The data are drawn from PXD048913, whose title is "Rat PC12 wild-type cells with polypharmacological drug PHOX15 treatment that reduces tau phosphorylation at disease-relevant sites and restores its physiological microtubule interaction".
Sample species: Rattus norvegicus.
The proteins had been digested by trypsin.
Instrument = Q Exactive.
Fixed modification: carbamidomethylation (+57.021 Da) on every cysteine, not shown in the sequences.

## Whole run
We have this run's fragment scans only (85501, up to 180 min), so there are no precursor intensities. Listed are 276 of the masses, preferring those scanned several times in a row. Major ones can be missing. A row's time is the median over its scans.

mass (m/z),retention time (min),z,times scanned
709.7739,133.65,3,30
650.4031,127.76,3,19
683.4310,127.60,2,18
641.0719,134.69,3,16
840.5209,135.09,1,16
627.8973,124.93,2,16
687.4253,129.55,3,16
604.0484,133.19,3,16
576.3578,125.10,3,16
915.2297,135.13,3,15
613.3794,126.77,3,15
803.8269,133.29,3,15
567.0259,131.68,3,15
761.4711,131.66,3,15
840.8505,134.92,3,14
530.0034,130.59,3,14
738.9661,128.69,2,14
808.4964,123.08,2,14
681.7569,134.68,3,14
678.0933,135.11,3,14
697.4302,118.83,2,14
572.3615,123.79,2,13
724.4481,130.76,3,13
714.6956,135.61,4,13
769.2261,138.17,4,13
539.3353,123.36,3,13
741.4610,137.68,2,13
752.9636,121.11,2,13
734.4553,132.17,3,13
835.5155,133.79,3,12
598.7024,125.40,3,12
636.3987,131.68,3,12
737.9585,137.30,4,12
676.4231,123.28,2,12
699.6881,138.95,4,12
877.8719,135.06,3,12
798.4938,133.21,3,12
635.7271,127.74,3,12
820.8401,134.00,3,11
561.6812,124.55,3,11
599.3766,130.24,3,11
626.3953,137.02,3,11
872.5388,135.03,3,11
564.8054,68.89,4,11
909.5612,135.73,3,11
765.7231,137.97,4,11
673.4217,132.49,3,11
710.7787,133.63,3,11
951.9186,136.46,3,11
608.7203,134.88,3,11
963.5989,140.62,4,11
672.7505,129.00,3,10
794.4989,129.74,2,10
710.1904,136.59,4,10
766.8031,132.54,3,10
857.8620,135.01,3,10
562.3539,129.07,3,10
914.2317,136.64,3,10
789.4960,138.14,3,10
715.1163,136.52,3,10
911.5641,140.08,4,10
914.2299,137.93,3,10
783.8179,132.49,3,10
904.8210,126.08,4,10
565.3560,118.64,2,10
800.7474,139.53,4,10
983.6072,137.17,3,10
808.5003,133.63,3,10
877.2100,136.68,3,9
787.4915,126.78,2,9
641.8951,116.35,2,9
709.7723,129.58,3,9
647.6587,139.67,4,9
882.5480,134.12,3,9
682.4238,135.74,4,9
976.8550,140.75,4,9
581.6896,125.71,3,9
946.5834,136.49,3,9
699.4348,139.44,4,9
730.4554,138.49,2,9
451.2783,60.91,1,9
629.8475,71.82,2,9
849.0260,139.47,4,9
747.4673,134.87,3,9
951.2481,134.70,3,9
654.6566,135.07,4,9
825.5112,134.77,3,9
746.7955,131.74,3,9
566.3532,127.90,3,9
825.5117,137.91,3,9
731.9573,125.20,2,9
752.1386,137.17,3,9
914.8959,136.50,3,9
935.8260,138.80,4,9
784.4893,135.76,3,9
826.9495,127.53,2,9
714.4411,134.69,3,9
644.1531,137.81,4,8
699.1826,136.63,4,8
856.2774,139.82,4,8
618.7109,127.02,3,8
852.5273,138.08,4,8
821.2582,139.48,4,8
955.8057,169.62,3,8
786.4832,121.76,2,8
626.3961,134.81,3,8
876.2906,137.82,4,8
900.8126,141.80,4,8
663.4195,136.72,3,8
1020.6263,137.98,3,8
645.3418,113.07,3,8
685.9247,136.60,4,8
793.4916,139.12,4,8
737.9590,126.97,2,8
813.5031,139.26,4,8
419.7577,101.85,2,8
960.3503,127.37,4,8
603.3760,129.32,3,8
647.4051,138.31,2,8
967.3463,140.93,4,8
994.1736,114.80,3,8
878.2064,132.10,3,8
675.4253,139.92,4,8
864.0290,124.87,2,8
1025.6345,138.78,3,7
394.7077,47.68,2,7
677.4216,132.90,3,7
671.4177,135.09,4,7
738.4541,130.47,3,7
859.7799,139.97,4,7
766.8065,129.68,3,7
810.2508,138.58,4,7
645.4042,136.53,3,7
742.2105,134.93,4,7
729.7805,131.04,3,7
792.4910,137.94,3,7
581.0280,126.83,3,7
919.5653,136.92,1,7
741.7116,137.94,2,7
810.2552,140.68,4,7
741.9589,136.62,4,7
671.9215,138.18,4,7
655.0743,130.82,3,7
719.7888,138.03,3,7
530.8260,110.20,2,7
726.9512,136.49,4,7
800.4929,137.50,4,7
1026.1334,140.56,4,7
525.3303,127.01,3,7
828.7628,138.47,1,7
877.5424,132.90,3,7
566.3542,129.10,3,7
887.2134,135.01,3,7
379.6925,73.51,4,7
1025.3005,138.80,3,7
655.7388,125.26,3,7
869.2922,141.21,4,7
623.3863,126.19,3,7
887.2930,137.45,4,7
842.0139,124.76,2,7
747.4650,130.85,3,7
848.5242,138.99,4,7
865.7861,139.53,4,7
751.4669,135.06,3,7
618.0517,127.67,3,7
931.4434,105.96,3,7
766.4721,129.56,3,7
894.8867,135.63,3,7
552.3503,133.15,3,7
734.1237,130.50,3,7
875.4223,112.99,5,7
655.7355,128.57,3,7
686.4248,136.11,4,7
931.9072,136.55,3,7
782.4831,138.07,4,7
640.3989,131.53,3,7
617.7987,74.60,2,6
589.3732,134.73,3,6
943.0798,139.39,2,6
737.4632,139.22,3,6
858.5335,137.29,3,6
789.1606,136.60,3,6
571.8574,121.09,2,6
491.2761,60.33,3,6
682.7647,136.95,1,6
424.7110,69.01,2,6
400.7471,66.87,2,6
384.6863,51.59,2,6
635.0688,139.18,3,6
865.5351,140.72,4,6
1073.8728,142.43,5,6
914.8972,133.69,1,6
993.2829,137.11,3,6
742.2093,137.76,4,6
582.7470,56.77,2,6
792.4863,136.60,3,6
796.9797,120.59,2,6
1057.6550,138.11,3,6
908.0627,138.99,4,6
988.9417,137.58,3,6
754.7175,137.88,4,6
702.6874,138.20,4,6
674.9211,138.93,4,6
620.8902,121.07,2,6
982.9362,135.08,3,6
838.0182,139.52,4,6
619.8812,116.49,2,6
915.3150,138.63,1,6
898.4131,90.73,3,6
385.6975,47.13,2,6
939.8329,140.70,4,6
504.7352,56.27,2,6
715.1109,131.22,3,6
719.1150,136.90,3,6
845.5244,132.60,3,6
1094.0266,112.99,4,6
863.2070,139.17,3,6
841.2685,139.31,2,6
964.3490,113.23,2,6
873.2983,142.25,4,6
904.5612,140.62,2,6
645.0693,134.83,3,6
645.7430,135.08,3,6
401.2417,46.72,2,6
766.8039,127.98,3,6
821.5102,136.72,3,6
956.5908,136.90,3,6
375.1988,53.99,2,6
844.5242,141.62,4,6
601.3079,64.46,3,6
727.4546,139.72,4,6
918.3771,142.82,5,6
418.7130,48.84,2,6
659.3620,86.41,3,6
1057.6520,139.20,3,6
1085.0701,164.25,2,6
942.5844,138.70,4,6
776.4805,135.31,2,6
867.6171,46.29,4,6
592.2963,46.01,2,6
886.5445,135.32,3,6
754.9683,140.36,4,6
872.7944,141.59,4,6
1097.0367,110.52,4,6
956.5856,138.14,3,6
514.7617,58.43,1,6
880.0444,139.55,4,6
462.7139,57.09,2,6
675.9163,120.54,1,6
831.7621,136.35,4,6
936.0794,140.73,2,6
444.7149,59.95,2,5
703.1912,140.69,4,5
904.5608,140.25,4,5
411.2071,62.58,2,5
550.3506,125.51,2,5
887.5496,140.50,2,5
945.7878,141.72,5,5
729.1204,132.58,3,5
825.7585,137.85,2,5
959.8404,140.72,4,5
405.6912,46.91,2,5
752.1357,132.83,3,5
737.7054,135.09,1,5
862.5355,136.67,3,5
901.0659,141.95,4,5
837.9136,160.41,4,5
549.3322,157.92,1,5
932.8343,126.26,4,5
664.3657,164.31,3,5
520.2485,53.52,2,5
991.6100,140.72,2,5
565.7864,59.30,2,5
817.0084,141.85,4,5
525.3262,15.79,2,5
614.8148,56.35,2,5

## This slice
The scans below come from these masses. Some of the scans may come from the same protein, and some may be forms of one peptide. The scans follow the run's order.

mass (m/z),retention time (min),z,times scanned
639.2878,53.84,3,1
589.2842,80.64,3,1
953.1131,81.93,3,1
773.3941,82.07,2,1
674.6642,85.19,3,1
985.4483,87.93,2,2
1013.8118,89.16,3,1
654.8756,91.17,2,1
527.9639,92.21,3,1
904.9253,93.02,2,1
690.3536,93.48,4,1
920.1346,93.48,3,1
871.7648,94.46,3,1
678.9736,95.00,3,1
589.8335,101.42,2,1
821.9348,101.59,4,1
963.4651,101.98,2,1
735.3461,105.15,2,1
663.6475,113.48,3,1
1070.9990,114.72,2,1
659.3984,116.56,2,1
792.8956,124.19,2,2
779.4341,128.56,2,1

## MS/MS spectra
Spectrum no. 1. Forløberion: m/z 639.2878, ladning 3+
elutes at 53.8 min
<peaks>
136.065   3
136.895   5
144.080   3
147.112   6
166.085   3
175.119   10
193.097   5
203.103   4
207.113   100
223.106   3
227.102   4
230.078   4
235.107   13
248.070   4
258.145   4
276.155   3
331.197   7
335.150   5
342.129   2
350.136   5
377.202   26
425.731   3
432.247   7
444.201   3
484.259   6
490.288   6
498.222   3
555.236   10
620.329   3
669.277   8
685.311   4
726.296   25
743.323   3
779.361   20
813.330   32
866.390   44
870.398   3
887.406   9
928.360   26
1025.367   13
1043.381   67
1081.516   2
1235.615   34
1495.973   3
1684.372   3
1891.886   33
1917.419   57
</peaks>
Identified fragments:
m/z 147.112: y1
m/z 276.155: y2
m/z 377.202: y3
m/z 490.288: y4
m/z 779.361: y6
m/z 866.390: y7
m/z 203.103: b2
m/z 331.197: b3
m/z 432.247: b4
m/z 887.406: b9
m/z 444.201: b9^2+
m/z 258.145: y2-18
m/z 870.398: b9-17
m/z 230.078: int. DGG
m/z 342.129: int. PED
Sequences that fit:
* TTKTPEDGGYSCEITEK (confidence 0.90)
Apparently also in the isolation window: SFDDSGNGYCR, charge 2, m/z 639.24; its peaks: y1 175.119, b2 235.107, y2 335.150, b3 350.136, y4 555.236, y5 669.277, y6 726.296, y7 813.330, y8 928.360, y9 1043.381

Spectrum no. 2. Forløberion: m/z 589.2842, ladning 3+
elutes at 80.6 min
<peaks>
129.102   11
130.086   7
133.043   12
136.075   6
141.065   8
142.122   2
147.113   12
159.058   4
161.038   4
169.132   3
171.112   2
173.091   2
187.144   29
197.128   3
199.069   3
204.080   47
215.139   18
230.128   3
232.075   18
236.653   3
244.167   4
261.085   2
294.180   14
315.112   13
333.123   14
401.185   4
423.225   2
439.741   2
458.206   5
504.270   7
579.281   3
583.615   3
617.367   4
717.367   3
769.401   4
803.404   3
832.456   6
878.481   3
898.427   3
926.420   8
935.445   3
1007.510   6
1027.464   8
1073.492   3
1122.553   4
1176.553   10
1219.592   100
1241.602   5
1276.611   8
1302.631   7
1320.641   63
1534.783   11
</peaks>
Identified fragments:
m/z 147.113: y1
m/z 294.180: y2
m/z 423.225: y3
m/z 878.481: y7
m/z 439.741: y7^2+
m/z 1007.510: y8
m/z 504.270: y8^2+
m/z 1122.553: y9
m/z 1219.592: y10
m/z 1320.641: y11
m/z 717.367: y12^2+
m/z 1534.783: y13
m/z 803.404: y14^2+
m/z 232.075: b2
m/z 333.123: b3
m/z 129.102: y1-18
m/z 130.086: y1-17
m/z 1302.631: y11-18
m/z 315.112: b3-18
m/z 133.043: a1
m/z 204.080: a2
m/z 583.615: p-17^3+
m/z 173.091: int. AT
m/z 187.144: int. TI-28
m/z 197.128: int. TI-18
m/z 215.139: int. TI
Sequences that fit:
* CATITPDEARVEEFK (confidence 0.99)

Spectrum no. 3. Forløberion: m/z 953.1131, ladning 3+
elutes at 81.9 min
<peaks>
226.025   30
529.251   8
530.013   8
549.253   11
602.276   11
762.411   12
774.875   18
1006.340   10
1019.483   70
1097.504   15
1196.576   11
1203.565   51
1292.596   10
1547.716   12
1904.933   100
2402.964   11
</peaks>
Identified fragments:
m/z 762.411: y8
m/z 1019.483: y10
m/z 1203.565: y12
m/z 1097.504: b9
m/z 549.253: b9^2+
m/z 1196.576: b10
Sequences that fit:
* LWTHTSDQQVSAVSNPSPCASVTAEGK (confidence 0.60)

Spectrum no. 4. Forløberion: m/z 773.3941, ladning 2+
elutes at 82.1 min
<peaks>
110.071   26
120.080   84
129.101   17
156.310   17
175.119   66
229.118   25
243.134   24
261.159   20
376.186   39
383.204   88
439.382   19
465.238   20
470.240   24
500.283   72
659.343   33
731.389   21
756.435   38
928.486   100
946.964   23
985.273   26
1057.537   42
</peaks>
Identified fragments:
m/z 175.119: y1
m/z 500.283: y4
m/z 756.435: y6
m/z 928.486: y8
m/z 659.343: y11^2+
m/z 229.118: b2
m/z 376.186: b3
m/z 243.134: int. LE
m/z 261.159: int. FL
m/z 120.080: imm(F)
Sequences that fit:
* LDFLEGDQKPVER (confidence 0.90)

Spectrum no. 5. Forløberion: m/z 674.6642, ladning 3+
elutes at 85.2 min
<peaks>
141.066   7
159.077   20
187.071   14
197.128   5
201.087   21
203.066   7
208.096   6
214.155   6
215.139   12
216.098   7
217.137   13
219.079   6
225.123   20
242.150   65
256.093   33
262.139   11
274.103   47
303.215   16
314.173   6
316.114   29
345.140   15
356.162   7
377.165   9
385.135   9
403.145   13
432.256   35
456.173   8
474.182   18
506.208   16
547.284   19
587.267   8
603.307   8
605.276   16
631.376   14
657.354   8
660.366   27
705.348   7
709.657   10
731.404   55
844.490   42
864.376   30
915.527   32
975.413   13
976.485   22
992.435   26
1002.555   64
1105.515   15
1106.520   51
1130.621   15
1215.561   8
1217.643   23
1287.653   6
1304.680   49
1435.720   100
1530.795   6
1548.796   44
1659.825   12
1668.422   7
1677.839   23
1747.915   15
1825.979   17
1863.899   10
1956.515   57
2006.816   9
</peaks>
Identified fragments:
m/z 303.215: y2
m/z 432.256: y3
m/z 547.284: y4
m/z 660.366: y5
m/z 731.404: y6
m/z 844.490: y7
m/z 915.527: y8
m/z 1002.555: y9
m/z 1130.621: y10
m/z 1217.643: y11
m/z 1304.680: y12
m/z 1435.720: y13
m/z 1548.796: y14
m/z 1677.839: y15
m/z 1863.899: y17
m/z 159.077: b2
m/z 274.103: b3
m/z 345.140: b4
m/z 474.182: b5
m/z 587.267: b6
m/z 1287.653: y12-17
m/z 1530.795: y14-18
m/z 1659.825: y15-18
m/z 141.066: b2-18
m/z 256.093: b3-18
m/z 456.173: b5-18
m/z 187.071: int. DA
m/z 201.087: int. AE
m/z 203.066: int. SD
m/z 216.098: int. SQ
m/z 219.079: int. MS
m/z 314.173: int. AEI
m/z 316.114: int. DAE
m/z 403.145: int. SDAE
Sequences that fit:
* ASDAEIMSSQSALALDERK (confidence 0.99)
Apparently also in the isolation window: LQIQCVVEDDK, charge 2, m/z 673.83; its peaks: b2 242.150, y2 262.139, y3 377.165, y4 506.208, y5 605.276, y7 864.376, y8 992.435, y9 1105.515

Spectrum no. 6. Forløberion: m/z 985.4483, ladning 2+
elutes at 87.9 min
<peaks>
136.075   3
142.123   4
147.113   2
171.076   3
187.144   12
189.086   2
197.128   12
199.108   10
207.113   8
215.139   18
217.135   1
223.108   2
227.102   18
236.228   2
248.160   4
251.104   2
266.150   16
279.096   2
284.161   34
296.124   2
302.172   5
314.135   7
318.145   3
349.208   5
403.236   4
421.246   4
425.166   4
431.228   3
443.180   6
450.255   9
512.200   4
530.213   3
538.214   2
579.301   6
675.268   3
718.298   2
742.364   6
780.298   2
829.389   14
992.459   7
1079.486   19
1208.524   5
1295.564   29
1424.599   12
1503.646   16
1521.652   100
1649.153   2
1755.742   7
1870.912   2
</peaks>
Identified fragments:
m/z 147.113: y1
m/z 248.160: y2
m/z 349.208: y3
m/z 450.255: y4
m/z 579.301: y5
m/z 742.364: y6
m/z 829.389: y7
m/z 992.459: y8
m/z 1079.486: y9
m/z 1208.524: y10
m/z 1295.564: y11
m/z 1424.599: y12
m/z 1521.652: y13
m/z 1755.742: y15
m/z 215.139: b2
m/z 302.172: b3
m/z 1503.646: y13-18
m/z 197.128: b2-18
m/z 284.161: b3-18
m/z 431.228: b4-18
m/z 187.144: a2
m/z 171.076: int. TS-18
m/z 189.086: int. TS
m/z 199.108: int. PE-28
m/z 223.108: int. SY-28
m/z 227.102: int. PE
m/z 251.104: int. SY
m/z 296.124: int. PES-18
m/z 314.135: int. PES
m/z 443.180: int. PESE
m/z 136.075: imm(Y)
Sequences that fit:
* ITSFPESESYSYETTTK (confidence 0.99)

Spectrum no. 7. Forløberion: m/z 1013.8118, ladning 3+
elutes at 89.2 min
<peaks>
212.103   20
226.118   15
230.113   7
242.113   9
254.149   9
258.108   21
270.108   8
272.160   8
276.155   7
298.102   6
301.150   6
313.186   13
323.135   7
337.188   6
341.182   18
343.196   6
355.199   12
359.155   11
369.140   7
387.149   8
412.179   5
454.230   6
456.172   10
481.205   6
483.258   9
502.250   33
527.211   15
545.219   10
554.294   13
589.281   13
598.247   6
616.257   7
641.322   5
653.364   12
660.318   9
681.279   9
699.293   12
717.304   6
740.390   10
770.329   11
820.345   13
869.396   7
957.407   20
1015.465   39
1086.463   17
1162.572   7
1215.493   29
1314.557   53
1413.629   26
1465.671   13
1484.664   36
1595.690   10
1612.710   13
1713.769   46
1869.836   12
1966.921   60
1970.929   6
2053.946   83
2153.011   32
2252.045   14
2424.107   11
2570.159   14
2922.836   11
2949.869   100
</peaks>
Identified fragments:
m/z 276.155: y2
m/z 502.250: y4
m/z 589.281: y5
m/z 660.318: y6
m/z 820.345: y7
m/z 957.407: y8
m/z 1215.493: y10
m/z 1314.557: y11
m/z 1413.629: y12
m/z 1484.664: y13
m/z 1612.710: y14
m/z 1713.769: y15
m/z 1966.921: y18
m/z 2053.946: y19
m/z 2153.011: y20
m/z 230.113: b3
m/z 359.155: b4
m/z 545.219: b6
m/z 616.257: b7
m/z 717.304: b8
m/z 1595.690: y14-17
m/z 212.103: b3-18
m/z 527.211: b6-18
m/z 598.247: b7-18
m/z 699.293: b8-18
m/z 770.329: b9-18
m/z 869.396: b10-18
m/z 242.113: int. SPG
m/z 254.149: int. PGV
m/z 258.108: int. AEG
m/z 272.160: int. TAV
m/z 301.150: int. TQA
m/z 341.182: int. VSPG
m/z 343.196: int. ATAV
m/z 355.199: int. PGVT
m/z 387.149: int. AEGE
m/z 483.258: int. PGVTQ
m/z 554.294: int. PGVTQA
Sequences that fit:
* ASAEGEATAVVSPGVTQAVVEEHCASPEEK (confidence 0.99)

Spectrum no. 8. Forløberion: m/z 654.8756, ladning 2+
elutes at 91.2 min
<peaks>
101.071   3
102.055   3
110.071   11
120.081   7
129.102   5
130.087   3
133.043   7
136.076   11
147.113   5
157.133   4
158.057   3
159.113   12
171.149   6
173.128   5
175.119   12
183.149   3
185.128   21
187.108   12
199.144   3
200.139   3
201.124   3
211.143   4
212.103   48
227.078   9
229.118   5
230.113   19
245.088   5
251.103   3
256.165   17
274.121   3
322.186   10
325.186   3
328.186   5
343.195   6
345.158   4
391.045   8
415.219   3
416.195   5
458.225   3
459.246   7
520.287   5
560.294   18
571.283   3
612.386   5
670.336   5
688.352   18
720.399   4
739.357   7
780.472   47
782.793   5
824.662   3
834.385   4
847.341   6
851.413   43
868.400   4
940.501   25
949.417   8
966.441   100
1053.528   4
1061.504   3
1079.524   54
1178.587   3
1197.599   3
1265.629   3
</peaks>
Identified fragments:
m/z 175.119: y1
m/z 612.386: y5
m/z 780.472: y7
m/z 940.501: y8
m/z 185.128: b2
m/z 256.165: b3
m/z 157.133: a2
m/z 101.071: imm(Q)
m/z 133.043: imm(C(cam))
Sequences that fit:
* LAALCPAPVLQR (confidence 0.99)

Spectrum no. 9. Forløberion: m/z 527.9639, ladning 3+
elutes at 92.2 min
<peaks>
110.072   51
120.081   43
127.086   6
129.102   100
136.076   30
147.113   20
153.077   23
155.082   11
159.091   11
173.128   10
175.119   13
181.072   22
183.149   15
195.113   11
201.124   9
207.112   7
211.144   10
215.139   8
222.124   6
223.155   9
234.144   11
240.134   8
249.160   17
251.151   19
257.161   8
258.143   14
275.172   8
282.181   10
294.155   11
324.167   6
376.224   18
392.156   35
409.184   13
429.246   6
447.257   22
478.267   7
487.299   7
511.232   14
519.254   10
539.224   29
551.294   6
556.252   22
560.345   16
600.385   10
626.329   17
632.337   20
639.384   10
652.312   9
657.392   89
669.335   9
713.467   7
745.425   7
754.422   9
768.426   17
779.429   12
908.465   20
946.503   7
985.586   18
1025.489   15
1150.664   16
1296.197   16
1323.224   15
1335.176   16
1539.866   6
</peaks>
Identified fragments:
m/z 147.113: y1
m/z 275.172: y2
m/z 376.224: y3
m/z 447.257: y4
m/z 560.345: y5
m/z 657.392: y6
m/z 181.072: b1
m/z 294.155: b2
m/z 409.184: b3
m/z 556.252: b4
m/z 669.335: b5
m/z 129.102: y1-18
m/z 257.161: y2-18
m/z 258.143: y2-17
m/z 429.246: y4-18
m/z 639.384: y6-18
m/z 768.426: y7-17
m/z 908.465: b7-17
m/z 153.077: a1
m/z 183.149: int. PL-28
m/z 211.144: int. PL
m/z 282.181: int. PLA
m/z 110.072: imm(H)
m/z 120.081: imm(F)
Sequences that fit:
* (+43.01)-HLDFLKQPLATQK (confidence 0.90)

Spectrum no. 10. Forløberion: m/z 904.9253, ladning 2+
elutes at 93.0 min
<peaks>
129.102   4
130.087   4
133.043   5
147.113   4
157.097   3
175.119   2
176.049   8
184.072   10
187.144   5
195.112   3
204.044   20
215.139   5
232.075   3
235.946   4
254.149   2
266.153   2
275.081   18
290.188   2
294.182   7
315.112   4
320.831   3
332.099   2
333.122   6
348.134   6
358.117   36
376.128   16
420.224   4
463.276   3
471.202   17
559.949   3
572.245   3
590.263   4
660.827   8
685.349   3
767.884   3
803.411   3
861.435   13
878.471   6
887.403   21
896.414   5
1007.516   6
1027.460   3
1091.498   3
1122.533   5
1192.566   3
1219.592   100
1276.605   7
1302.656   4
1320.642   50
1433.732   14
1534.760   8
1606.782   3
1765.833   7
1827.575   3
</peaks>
Compared with scan 2, the neutral mass is about 43.01 Da heavier. Shared peaks include scan 2's y2, y7, y8, y9, y10, y11, y13 and y14^2+. Shifted by that mass: that scan's b2 to 275.081, b3 to 376.128.
Identified fragments:
m/z 147.113: y1
m/z 294.182: y2
m/z 878.471: y7
m/z 1007.516: y8
m/z 1122.533: y9
m/z 1219.592: y10
m/z 1320.642: y11
m/z 660.827: y11^2+
m/z 1433.732: y12
m/z 1534.760: y13
m/z 767.884: y13^2+
m/z 803.411: y14^2+
m/z 204.044: b1
m/z 275.081: b2
m/z 376.128: b3
m/z 590.263: b5
m/z 129.102: y1-18
m/z 130.087: y1-17
m/z 861.435: y7-17
m/z 358.117: b3-18
m/z 471.202: b4-18
m/z 572.245: b5-18
m/z 176.049: a1
m/z 348.134: a3
m/z 896.414: p-17^2+
m/z 187.144: int. TI-28
m/z 215.139: int. TI
m/z 133.043: imm(C(cam))
Sequences that fit:
* (+43.01)-CATITPDEARVEEFK (confidence 0.90)

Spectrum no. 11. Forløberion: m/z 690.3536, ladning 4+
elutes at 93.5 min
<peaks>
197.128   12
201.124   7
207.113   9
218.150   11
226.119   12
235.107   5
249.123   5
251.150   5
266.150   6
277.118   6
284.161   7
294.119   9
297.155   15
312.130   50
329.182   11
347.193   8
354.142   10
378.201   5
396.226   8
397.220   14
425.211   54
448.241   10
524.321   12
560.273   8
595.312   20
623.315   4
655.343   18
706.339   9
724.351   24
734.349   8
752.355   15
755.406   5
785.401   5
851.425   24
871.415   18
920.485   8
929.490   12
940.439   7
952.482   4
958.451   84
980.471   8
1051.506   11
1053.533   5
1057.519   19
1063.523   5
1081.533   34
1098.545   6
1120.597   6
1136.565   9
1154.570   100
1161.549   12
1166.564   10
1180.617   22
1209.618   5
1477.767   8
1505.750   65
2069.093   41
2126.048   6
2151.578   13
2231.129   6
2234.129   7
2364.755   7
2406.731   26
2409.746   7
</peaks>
Identified fragments:
m/z 218.150: y2
m/z 347.193: y3
m/z 448.241: y4
m/z 595.312: y5
m/z 724.351: y6
m/z 871.415: y7
m/z 958.451: y8
m/z 1057.519: y9
m/z 1154.570: y10
m/z 312.130: b3
m/z 425.211: b4
m/z 623.315: b6
m/z 752.355: b7
m/z 851.425: b8
m/z 952.482: b9
m/z 1209.618: b11
m/z 1505.750: b14
m/z 201.124: y2-17
m/z 329.182: y3-18
m/z 706.339: y6-18
m/z 940.439: y8-18
m/z 1136.565: y10-18
m/z 294.119: b3-18
m/z 734.349: b7-18
m/z 397.220: a4
m/z 1477.767: a14
m/z 197.128: int. VP
m/z 207.113: int. SF-28
m/z 226.119: int. PQ
m/z 235.107: int. SF
m/z 249.123: int. FT
m/z 251.150: int. HL
m/z 266.150: int. PVS-18
m/z 277.118: int. FE
m/z 284.161: int. PVS
m/z 297.155: int. PQA
m/z 396.226: int. PQAV
m/z 560.273: int. PVSFE
Sequences that fit:
* SSHLPTEVTEKPQAVPVSFEFTEAK (confidence 0.99)

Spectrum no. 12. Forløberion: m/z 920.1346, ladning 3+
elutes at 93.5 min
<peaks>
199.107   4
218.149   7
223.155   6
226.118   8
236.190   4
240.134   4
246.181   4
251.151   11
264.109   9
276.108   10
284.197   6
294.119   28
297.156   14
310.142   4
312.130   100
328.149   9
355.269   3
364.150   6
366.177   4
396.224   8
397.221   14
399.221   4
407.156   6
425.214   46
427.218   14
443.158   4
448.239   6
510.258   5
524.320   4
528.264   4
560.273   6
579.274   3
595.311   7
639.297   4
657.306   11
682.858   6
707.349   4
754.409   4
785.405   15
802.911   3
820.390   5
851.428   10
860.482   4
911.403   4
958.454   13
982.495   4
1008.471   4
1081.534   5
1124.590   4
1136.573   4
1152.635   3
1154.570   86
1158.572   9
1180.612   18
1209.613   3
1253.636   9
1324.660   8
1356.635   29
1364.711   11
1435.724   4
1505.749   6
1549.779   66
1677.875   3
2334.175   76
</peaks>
Same neutral mass as scan 11, in a different charge state and at about the same time. Recurring here: scan 11's b8, b11, b14, y2, y4, y5, y8 and y10.
Identified fragments:
m/z 218.149: y2
m/z 448.239: y4
m/z 595.311: y5
m/z 958.454: y8
m/z 1154.570: y10
m/z 1253.636: y11
m/z 1324.660: y12
m/z 1549.779: y14
m/z 1677.875: y15
m/z 2334.175: y21
m/z 312.130: b3
m/z 425.214: b4
m/z 851.428: b8
m/z 1081.534: b10
m/z 1209.613: b11
m/z 1505.749: b14
m/z 802.911: b15^2+
m/z 1136.573: y10-18
m/z 1435.724: y13-17
m/z 1158.572: y21-18^2+
m/z 294.119: b3-18
m/z 397.221: a4
m/z 199.107: int. PT
m/z 223.155: int. HL-28
m/z 226.118: int. PQ
m/z 251.151: int. HL
m/z 297.156: int. PQA
m/z 328.149: int. PTE
m/z 364.150: int. SFE
m/z 396.224: int. PQAV
m/z 427.218: int. PTEV
m/z 528.264: int. PTEVT
m/z 560.273: int. PVSFE
m/z 657.306: int. PTEVTE
Sequences that fit:
* SSHLPTEVTEKPQAVPVSFEFTEAK (confidence 0.99)

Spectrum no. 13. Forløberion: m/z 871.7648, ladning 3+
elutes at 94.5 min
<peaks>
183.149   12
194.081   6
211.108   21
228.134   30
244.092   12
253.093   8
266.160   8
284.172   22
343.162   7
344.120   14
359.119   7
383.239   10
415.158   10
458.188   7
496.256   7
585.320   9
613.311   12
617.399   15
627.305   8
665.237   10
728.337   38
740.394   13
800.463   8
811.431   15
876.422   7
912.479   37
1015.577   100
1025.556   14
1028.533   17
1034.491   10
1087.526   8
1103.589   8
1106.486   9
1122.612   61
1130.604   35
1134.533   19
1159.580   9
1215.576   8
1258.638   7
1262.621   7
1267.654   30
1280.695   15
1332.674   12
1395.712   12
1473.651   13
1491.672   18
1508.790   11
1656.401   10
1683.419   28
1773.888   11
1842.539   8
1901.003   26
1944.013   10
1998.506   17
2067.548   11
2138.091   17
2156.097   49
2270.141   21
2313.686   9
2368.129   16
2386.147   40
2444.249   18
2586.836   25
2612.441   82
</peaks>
Identified fragments:
m/z 284.172: y2
m/z 383.239: y3
m/z 740.394: y6
m/z 811.431: y7
m/z 912.479: y8
m/z 1025.556: y9
m/z 1122.612: y10
m/z 1280.695: y12
m/z 1395.712: y13
m/z 1508.790: y14
m/z 1944.013: y18
m/z 2156.097: y20
m/z 2386.147: y22
m/z 228.134: b2
m/z 343.162: b3
m/z 458.188: b4
m/z 1491.672: b14
m/z 266.160: y2-18
m/z 2138.091: y20-18
m/z 2368.129: y22-18
m/z 211.108: b2-17
m/z 1473.651: b14-18
m/z 359.119: int. QDD
Sequences that fit:
* VQDDPDGLHQLDGTPLTAEDIVHK (confidence 0.99)

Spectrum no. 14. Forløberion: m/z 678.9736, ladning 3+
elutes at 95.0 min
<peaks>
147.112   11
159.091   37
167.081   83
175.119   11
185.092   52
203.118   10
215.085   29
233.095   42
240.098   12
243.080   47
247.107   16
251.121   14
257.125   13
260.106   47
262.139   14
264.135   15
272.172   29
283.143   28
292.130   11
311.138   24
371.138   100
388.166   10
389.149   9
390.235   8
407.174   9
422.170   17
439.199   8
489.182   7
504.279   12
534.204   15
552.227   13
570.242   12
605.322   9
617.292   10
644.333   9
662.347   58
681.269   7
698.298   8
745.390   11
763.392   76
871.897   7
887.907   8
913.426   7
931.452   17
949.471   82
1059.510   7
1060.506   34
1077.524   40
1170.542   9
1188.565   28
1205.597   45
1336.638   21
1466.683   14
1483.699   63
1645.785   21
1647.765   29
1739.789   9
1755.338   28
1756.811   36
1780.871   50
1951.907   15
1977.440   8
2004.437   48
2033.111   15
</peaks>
Identified fragments:
m/z 147.112: y1
m/z 262.139: y2
m/z 390.235: y3
m/z 504.279: y4
m/z 605.322: y5
m/z 662.347: y6
m/z 763.392: y7
m/z 949.471: y8
m/z 1077.524: y9
m/z 1205.597: y10
m/z 1336.638: y11
m/z 1483.699: y12
m/z 887.907: y14^2+
m/z 389.149: b3
m/z 644.333: y6-18
m/z 745.390: y7-18
m/z 931.452: y8-18
m/z 1059.510: y9-18
m/z 1060.506: y9-17
m/z 1188.565: y10-17
m/z 1466.683: y12-17
m/z 1756.811: y14-18
m/z 243.080: b2-18
m/z 371.138: b3-18
m/z 534.204: b4-18
m/z 681.269: b5-18
m/z 233.095: a2
m/z 257.125: int. QQ
m/z 260.106: int. MQ
m/z 264.135: int. QY-28
m/z 283.143: int. YF-28
m/z 292.130: int. QY
m/z 311.138: int. YF
m/z 388.166: int. MQQ
m/z 407.174: int. FMQ
m/z 439.199: int. QYF
m/z 159.091: imm(W)
Sequences that fit:
* EMQYFMQQWTGTNKDK (confidence 0.99)

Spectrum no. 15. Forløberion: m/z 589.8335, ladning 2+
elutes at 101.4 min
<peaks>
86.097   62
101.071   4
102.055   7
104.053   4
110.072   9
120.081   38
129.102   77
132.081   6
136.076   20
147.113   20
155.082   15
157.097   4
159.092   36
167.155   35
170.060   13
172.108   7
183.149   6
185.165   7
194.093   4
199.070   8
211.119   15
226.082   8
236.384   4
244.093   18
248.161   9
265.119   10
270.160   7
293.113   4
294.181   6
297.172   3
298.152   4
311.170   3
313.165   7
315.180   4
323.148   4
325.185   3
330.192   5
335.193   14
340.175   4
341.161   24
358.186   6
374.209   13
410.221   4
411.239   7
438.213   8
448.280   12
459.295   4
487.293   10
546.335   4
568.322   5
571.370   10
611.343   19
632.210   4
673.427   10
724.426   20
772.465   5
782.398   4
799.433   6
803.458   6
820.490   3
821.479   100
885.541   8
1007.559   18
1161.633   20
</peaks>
Identified fragments:
m/z 147.113: y1
m/z 248.161: y2
m/z 335.193: y3
m/z 448.280: y4
m/z 611.343: y5
m/z 724.426: y6
m/z 821.479: y7
m/z 411.239: y7^2+
m/z 1007.559: y8
m/z 172.108: b1
m/z 358.186: b2
m/z 568.322: b4
m/z 129.102: y1-18
m/z 297.172: y5-18^2+
m/z 340.175: b2-18
m/z 341.161: b2-17
m/z 438.213: b3-17
m/z 330.192: a2
m/z 374.209: int. PLY
m/z 487.293: int. PLYL
m/z 86.097: imm(L/I)
m/z 136.076: imm(Y)
m/z 159.092: imm(W)
Sequences that fit:
* (+43.01)-KWPLYLSTK (confidence 0.90)

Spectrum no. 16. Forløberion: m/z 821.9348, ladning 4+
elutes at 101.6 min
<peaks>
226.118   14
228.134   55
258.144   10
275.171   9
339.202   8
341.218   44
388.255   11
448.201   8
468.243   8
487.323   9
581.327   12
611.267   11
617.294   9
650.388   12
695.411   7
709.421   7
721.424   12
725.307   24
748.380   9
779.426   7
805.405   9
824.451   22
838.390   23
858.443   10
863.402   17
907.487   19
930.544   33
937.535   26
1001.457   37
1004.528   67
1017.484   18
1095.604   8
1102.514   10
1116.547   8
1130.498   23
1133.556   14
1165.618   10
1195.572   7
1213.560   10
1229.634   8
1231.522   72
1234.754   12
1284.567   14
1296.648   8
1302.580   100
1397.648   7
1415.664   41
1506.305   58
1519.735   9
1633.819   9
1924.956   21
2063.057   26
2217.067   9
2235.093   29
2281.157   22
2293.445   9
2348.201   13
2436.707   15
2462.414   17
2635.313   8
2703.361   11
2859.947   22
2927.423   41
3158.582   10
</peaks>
Identified fragments:
m/z 275.171: y2
m/z 388.255: y3
m/z 487.323: y4
m/z 650.388: y5
m/z 721.424: y6
m/z 907.487: y8
m/z 1004.528: y9
m/z 2235.093: y19
m/z 2348.201: y20
m/z 2703.361: y23
m/z 695.411: b6
m/z 824.451: b7
m/z 937.535: b8
m/z 2281.157: b19
m/z 2635.313: b23
m/z 258.144: y2-17
m/z 1116.547: y10-17
m/z 2217.067: y19-18
m/z 339.202: b3-18
m/z 581.327: b10-18^2+
m/z 468.243: int. PQLE
m/z 617.294: int. PGEAYV
Sequences that fit:
* DIKPQLELIEDEEKLKETEPGEAYVIQK (confidence 0.90)
Apparently also in the isolation window: NLIATEYLNYEDGK, charge 2, m/z 821.90; its peaks: b2 228.134, b3 341.218, y4 448.201, y5 611.267, y6 725.307, b7 805.405, y7 838.390, y8 1001.457, y9 1130.498, y11 1302.580, y12 1415.664

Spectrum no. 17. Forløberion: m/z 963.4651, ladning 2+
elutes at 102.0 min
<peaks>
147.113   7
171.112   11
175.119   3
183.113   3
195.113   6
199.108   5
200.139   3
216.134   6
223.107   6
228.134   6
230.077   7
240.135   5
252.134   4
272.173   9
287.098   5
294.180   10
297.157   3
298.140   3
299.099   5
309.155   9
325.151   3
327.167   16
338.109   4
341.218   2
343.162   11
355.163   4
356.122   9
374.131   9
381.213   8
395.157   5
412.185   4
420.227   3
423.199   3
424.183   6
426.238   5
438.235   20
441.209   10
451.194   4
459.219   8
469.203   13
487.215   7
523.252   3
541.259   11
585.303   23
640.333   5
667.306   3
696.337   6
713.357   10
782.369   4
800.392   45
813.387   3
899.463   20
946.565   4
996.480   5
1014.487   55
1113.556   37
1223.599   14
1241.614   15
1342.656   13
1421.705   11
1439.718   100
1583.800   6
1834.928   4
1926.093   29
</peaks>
Identified fragments:
m/z 147.113: y1
m/z 294.180: y2
m/z 381.213: y3
m/z 438.235: y4
m/z 585.303: y5
m/z 713.357: y6
m/z 800.392: y7
m/z 899.463: y8
m/z 1014.487: y9
m/z 1113.556: y10
m/z 1241.614: y11
m/z 1342.656: y12
m/z 1439.718: y13
m/z 171.112: b2
m/z 228.134: b3
m/z 343.162: b4
m/z 487.215: b6
m/z 420.227: y4-18
m/z 696.337: y6-17
m/z 996.480: y9-18
m/z 1223.599: y11-18
m/z 1421.705: y13-18
m/z 325.151: b4-18
m/z 469.203: b6-18
m/z 667.306: b8-18
m/z 200.139: a3
m/z 459.219: a6
m/z 199.108: int. PT
m/z 230.077: int. GGD
m/z 287.098: int. GGDG
m/z 309.155: int. PTQ-18
m/z 327.167: int. PTQ
m/z 541.259: int. PTQVD
m/z 640.333: int. PTQVDV
Sequences that fit:
* LGGDGSPTQVDVSQFGSFK (confidence 0.99)

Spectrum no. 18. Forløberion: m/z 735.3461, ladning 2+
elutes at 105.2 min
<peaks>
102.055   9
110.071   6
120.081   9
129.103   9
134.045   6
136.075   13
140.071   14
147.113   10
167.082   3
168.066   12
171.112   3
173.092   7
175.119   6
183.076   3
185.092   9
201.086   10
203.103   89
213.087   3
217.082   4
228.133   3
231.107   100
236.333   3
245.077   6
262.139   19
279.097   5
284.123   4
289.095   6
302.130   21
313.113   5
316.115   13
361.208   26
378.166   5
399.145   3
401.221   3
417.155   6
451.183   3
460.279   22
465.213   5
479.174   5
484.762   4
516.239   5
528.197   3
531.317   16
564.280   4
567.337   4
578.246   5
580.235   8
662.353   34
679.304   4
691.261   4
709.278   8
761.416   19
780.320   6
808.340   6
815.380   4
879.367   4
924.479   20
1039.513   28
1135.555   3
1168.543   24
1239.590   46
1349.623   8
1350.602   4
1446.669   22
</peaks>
Identified fragments:
m/z 147.113: y1
m/z 262.139: y2
m/z 361.208: y3
m/z 460.279: y4
m/z 531.317: y5
m/z 662.353: y6
m/z 761.416: y7
m/z 924.479: y8
m/z 1039.513: y9
m/z 1168.543: y10
m/z 1239.590: y11
m/z 302.130: b3
m/z 709.278: b6
m/z 808.340: b7
m/z 129.103: y1-18
m/z 1350.602: y12-18
m/z 213.087: b2-18
m/z 284.123: b3-18
m/z 528.197: b5-18
m/z 691.261: b6-18
m/z 203.103: a2
m/z 171.112: int. AV
m/z 173.092: int. EA-28
m/z 183.076: int. EA-18
m/z 201.086: int. EA
m/z 217.082: int. ED-28
m/z 245.077: int. ED
m/z 279.097: int. DY
m/z 316.115: int. AED
m/z 378.166: int. DYV
m/z 401.221: int. VMAV
m/z 465.213: int. YVMA
m/z 479.174: int. AEDY
m/z 102.055: imm(E)
m/z 136.075: imm(Y)
Sequences that fit:
* TEAEDYVMAVVDK (confidence 0.99)

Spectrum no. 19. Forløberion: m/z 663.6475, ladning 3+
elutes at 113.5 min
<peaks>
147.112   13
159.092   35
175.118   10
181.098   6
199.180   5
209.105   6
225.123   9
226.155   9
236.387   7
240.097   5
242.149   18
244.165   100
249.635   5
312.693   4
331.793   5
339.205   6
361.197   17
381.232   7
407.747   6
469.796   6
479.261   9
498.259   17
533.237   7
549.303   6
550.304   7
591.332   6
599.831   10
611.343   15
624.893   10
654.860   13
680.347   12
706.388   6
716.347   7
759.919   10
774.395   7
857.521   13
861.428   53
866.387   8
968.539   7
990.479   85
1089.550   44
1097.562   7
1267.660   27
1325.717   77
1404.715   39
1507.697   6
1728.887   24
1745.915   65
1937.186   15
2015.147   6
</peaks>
Identified fragments:
m/z 175.118: y1
m/z 361.197: y2
m/z 498.259: y3
m/z 249.635: y3^2+
m/z 611.343: y4
m/z 774.395: y5
m/z 861.428: y6
m/z 990.479: y7
m/z 1089.550: y8
m/z 242.149: b2
m/z 225.123: b2-17
m/z 159.092: imm(W)
Sequences that fit:
* LQQDDNWVESYLHWR (confidence 0.99)

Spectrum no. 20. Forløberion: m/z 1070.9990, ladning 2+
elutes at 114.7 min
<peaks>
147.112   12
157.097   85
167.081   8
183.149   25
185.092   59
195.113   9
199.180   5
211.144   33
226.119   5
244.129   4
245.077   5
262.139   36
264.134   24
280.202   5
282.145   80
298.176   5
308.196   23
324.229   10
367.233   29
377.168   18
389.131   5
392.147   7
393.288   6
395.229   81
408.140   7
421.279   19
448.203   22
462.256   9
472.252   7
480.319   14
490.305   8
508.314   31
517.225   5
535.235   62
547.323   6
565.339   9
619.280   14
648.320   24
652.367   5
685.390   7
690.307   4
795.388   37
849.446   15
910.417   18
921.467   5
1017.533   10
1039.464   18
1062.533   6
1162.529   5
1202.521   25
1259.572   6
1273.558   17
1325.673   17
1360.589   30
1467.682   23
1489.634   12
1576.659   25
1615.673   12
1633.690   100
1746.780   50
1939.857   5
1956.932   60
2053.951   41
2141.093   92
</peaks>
Identified fragments:
m/z 147.112: y1
m/z 262.139: y2
m/z 377.168: y3
m/z 448.203: y4
m/z 535.235: y5
m/z 648.320: y6
m/z 795.388: y7
m/z 910.417: y8
m/z 1039.464: y9
m/z 1202.521: y10
m/z 1273.558: y11
m/z 1360.589: y12
m/z 1489.634: y13
m/z 1576.659: y14
m/z 1633.690: y15
m/z 1746.780: y16
m/z 2053.951: y19
m/z 185.092: b2
m/z 282.145: b3
m/z 395.229: b4
m/z 508.314: b5
m/z 565.339: b6
m/z 652.367: b7
m/z 244.129: y2-18
m/z 517.225: y5-18
m/z 1615.673: y15-18
m/z 167.081: b2-18
m/z 264.134: b3-18
m/z 490.305: b5-18
m/z 547.323: b6-18
m/z 921.467: b10-18
m/z 157.097: a2
m/z 367.233: a4
m/z 480.319: a5
m/z 183.149: int. PL-28
m/z 195.113: int. PP
m/z 211.144: int. PL
m/z 245.077: int. ED
m/z 308.196: int. PPL
m/z 324.229: int. PLI
m/z 389.131: int. SADD
m/z 392.147: int. EDF
m/z 408.140: int. YED
m/z 421.279: int. PPLI
Sequences that fit:
* SPPLIGSESAYEDFLSADDK (confidence 0.99)
Apparently also in the isolation window: VRTDITYPAGFMDVISIDK, charge 2, m/z 1071.05; its peaks: y4 462.256, b4 472.252, b7 849.446, b9 1017.533

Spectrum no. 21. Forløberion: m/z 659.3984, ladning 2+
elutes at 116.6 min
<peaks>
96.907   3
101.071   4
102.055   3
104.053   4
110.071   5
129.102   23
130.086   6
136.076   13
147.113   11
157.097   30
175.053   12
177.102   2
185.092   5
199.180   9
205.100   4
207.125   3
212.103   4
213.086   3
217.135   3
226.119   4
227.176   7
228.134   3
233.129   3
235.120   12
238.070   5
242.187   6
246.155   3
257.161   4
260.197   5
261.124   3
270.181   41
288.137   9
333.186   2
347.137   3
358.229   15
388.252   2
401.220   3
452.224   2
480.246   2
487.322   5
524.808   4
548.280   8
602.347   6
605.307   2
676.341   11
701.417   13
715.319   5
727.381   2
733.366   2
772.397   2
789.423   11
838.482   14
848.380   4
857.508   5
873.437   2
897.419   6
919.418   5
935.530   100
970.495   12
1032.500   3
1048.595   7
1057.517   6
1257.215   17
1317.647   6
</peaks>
Identified fragments:
m/z 147.113: y1
m/z 260.197: y2
m/z 388.252: y3
m/z 487.322: y4
m/z 602.347: y5
m/z 701.417: y6
m/z 838.482: y7
m/z 935.530: y8
m/z 1048.595: y9
m/z 524.808: y9^2+
m/z 157.097: b1
m/z 270.181: b2
m/z 130.086: y1-17
m/z 129.102: a1
m/z 242.187: a2
m/z 199.180: int. IL-28
m/z 207.125: int. PH-28
m/z 227.176: int. IL
m/z 228.134: int. VQ
m/z 235.120: int. PH
m/z 548.280: int. PHVDV
m/z 676.341: int. PHVDVQ
m/z 101.071: imm(Q)
m/z 110.071: imm(H)
Sequences that fit:
* (+43.01)-LILPHVDVQLK (confidence 0.85)

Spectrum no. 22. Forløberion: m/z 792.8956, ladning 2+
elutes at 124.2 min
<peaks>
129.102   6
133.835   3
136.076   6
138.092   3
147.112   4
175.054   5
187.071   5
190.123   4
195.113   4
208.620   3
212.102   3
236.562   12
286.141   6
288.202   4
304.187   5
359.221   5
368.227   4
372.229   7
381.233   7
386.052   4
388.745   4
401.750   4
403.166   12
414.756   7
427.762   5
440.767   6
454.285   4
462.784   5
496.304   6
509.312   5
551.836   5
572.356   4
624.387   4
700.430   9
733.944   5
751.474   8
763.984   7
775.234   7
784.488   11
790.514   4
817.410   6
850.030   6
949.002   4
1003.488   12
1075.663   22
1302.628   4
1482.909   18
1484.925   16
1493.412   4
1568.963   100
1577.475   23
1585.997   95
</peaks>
Identified fragments: -
Sequences that fit: not identified

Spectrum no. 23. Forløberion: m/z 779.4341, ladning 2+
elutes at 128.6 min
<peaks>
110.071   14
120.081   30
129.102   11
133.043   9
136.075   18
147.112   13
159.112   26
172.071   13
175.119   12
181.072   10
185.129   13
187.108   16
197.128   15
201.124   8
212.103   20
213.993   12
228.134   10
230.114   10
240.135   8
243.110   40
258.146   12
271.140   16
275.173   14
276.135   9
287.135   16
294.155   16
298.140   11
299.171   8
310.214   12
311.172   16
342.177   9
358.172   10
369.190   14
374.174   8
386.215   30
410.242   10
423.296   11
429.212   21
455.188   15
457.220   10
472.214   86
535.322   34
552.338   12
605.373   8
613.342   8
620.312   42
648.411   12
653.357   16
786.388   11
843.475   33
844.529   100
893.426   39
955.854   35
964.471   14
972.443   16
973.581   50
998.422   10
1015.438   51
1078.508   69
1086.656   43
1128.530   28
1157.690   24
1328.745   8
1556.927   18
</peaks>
Identified fragments:
m/z 147.112: y1
m/z 275.173: y2
m/z 535.322: y4
m/z 648.411: y5
m/z 844.529: y7
m/z 973.581: y8
m/z 1086.656: y9
m/z 1157.690: y10
m/z 1328.745: y12
m/z 230.114: b2
m/z 287.135: b3
m/z 472.214: b5
m/z 129.102: y1-18
m/z 258.146: y2-17
m/z 212.103: b2-18
m/z 455.188: b5-17
m/z 893.426: b9-17
m/z 243.110: int. GNA
m/z 271.140: int. VGN
m/z 299.171: int. NAI
m/z 310.214: int. PVI
m/z 342.177: int. VGNA
m/z 423.296: int. PVIL
m/z 120.081: imm(F)
Sequences that fit:
* (+43.01)-SVGNAIEPVILFQK (confidence 0.85)

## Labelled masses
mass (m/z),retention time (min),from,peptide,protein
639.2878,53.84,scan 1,TTKTPEDGGYSCEITEK,Map1b
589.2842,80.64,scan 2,CATITPDEARVEEFK,Idh2
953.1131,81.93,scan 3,LWTHTSDQQVSAVSNPSPCASVTAEGK (uncertain),"Ndc1, if the peptide is right"
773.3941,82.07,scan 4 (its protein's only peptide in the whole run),LDFLEGDQKPVER,Ebna1bp2 (rests on one peptide)
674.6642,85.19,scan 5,ASDAEIMSSQSALALDERK,Map1b
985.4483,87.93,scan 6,ITSFPESESYSYETTTK,Map1b
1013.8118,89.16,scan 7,ASAEGEATAVVSPGVTQAVVEEHCASPEEK,Map1b
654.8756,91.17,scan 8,LAALCPAPVLQR,Cand2
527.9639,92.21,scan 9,(+43.01)-HLDFLKQPLATQK,Map1b
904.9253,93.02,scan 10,(+43.01)-CATITPDEARVEEFK,Idh2
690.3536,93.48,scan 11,SSHLPTEVTEKPQAVPVSFEFTEAK,Map1b
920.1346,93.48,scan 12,SSHLPTEVTEKPQAVPVSFEFTEAK,Map1b
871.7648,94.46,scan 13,VQDDPDGLHQLDGTPLTAEDIVHK,Scg3
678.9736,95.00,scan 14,EMQYFMQQWTGTNKDK,Map1b
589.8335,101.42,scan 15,(+43.01)-KWPLYLSTK,Idh2
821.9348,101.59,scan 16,DIKPQLELIEDEEKLKETEPGEAYVIQK,Map1b
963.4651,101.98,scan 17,LGGDGSPTQVDVSQFGSFK,Map1b
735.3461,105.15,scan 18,TEAEDYVMAVVDK,Map1b
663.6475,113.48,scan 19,LQQDDNWVESYLHWR,Mospd2
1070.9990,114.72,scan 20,SPPLIGSESAYEDFLSADDK,Map1b
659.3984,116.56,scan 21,(+43.01)-LILPHVDVQLK,Idh2
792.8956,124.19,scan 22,unlabelled,-
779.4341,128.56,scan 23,(+43.01)-SVGNAIEPVILFQK,Map1b

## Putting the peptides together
- Scans 1, 5, 6, 7, 9, 11, 12, 14, 16, 17, 18, 20 and 23: 12 peptides of Microtubule-associated protein 1B (Map1b, P15205). These scans cover residues 401-414, 433-448, 507-519, 846-873, 1033-1045, 1280-1309, 1338-1362, 1393-1412, 1470-1507, 1922-1938 and 2007-2023 of its 2461 residues.
- Scans 2, 10, 15 and 21: 3 peptides of Isocitrate dehydrogenase [NADP], mitochondrial (Idh2, P56574). These scans cover residues 70-80, 113-127 and 243-251 of its 452 residues.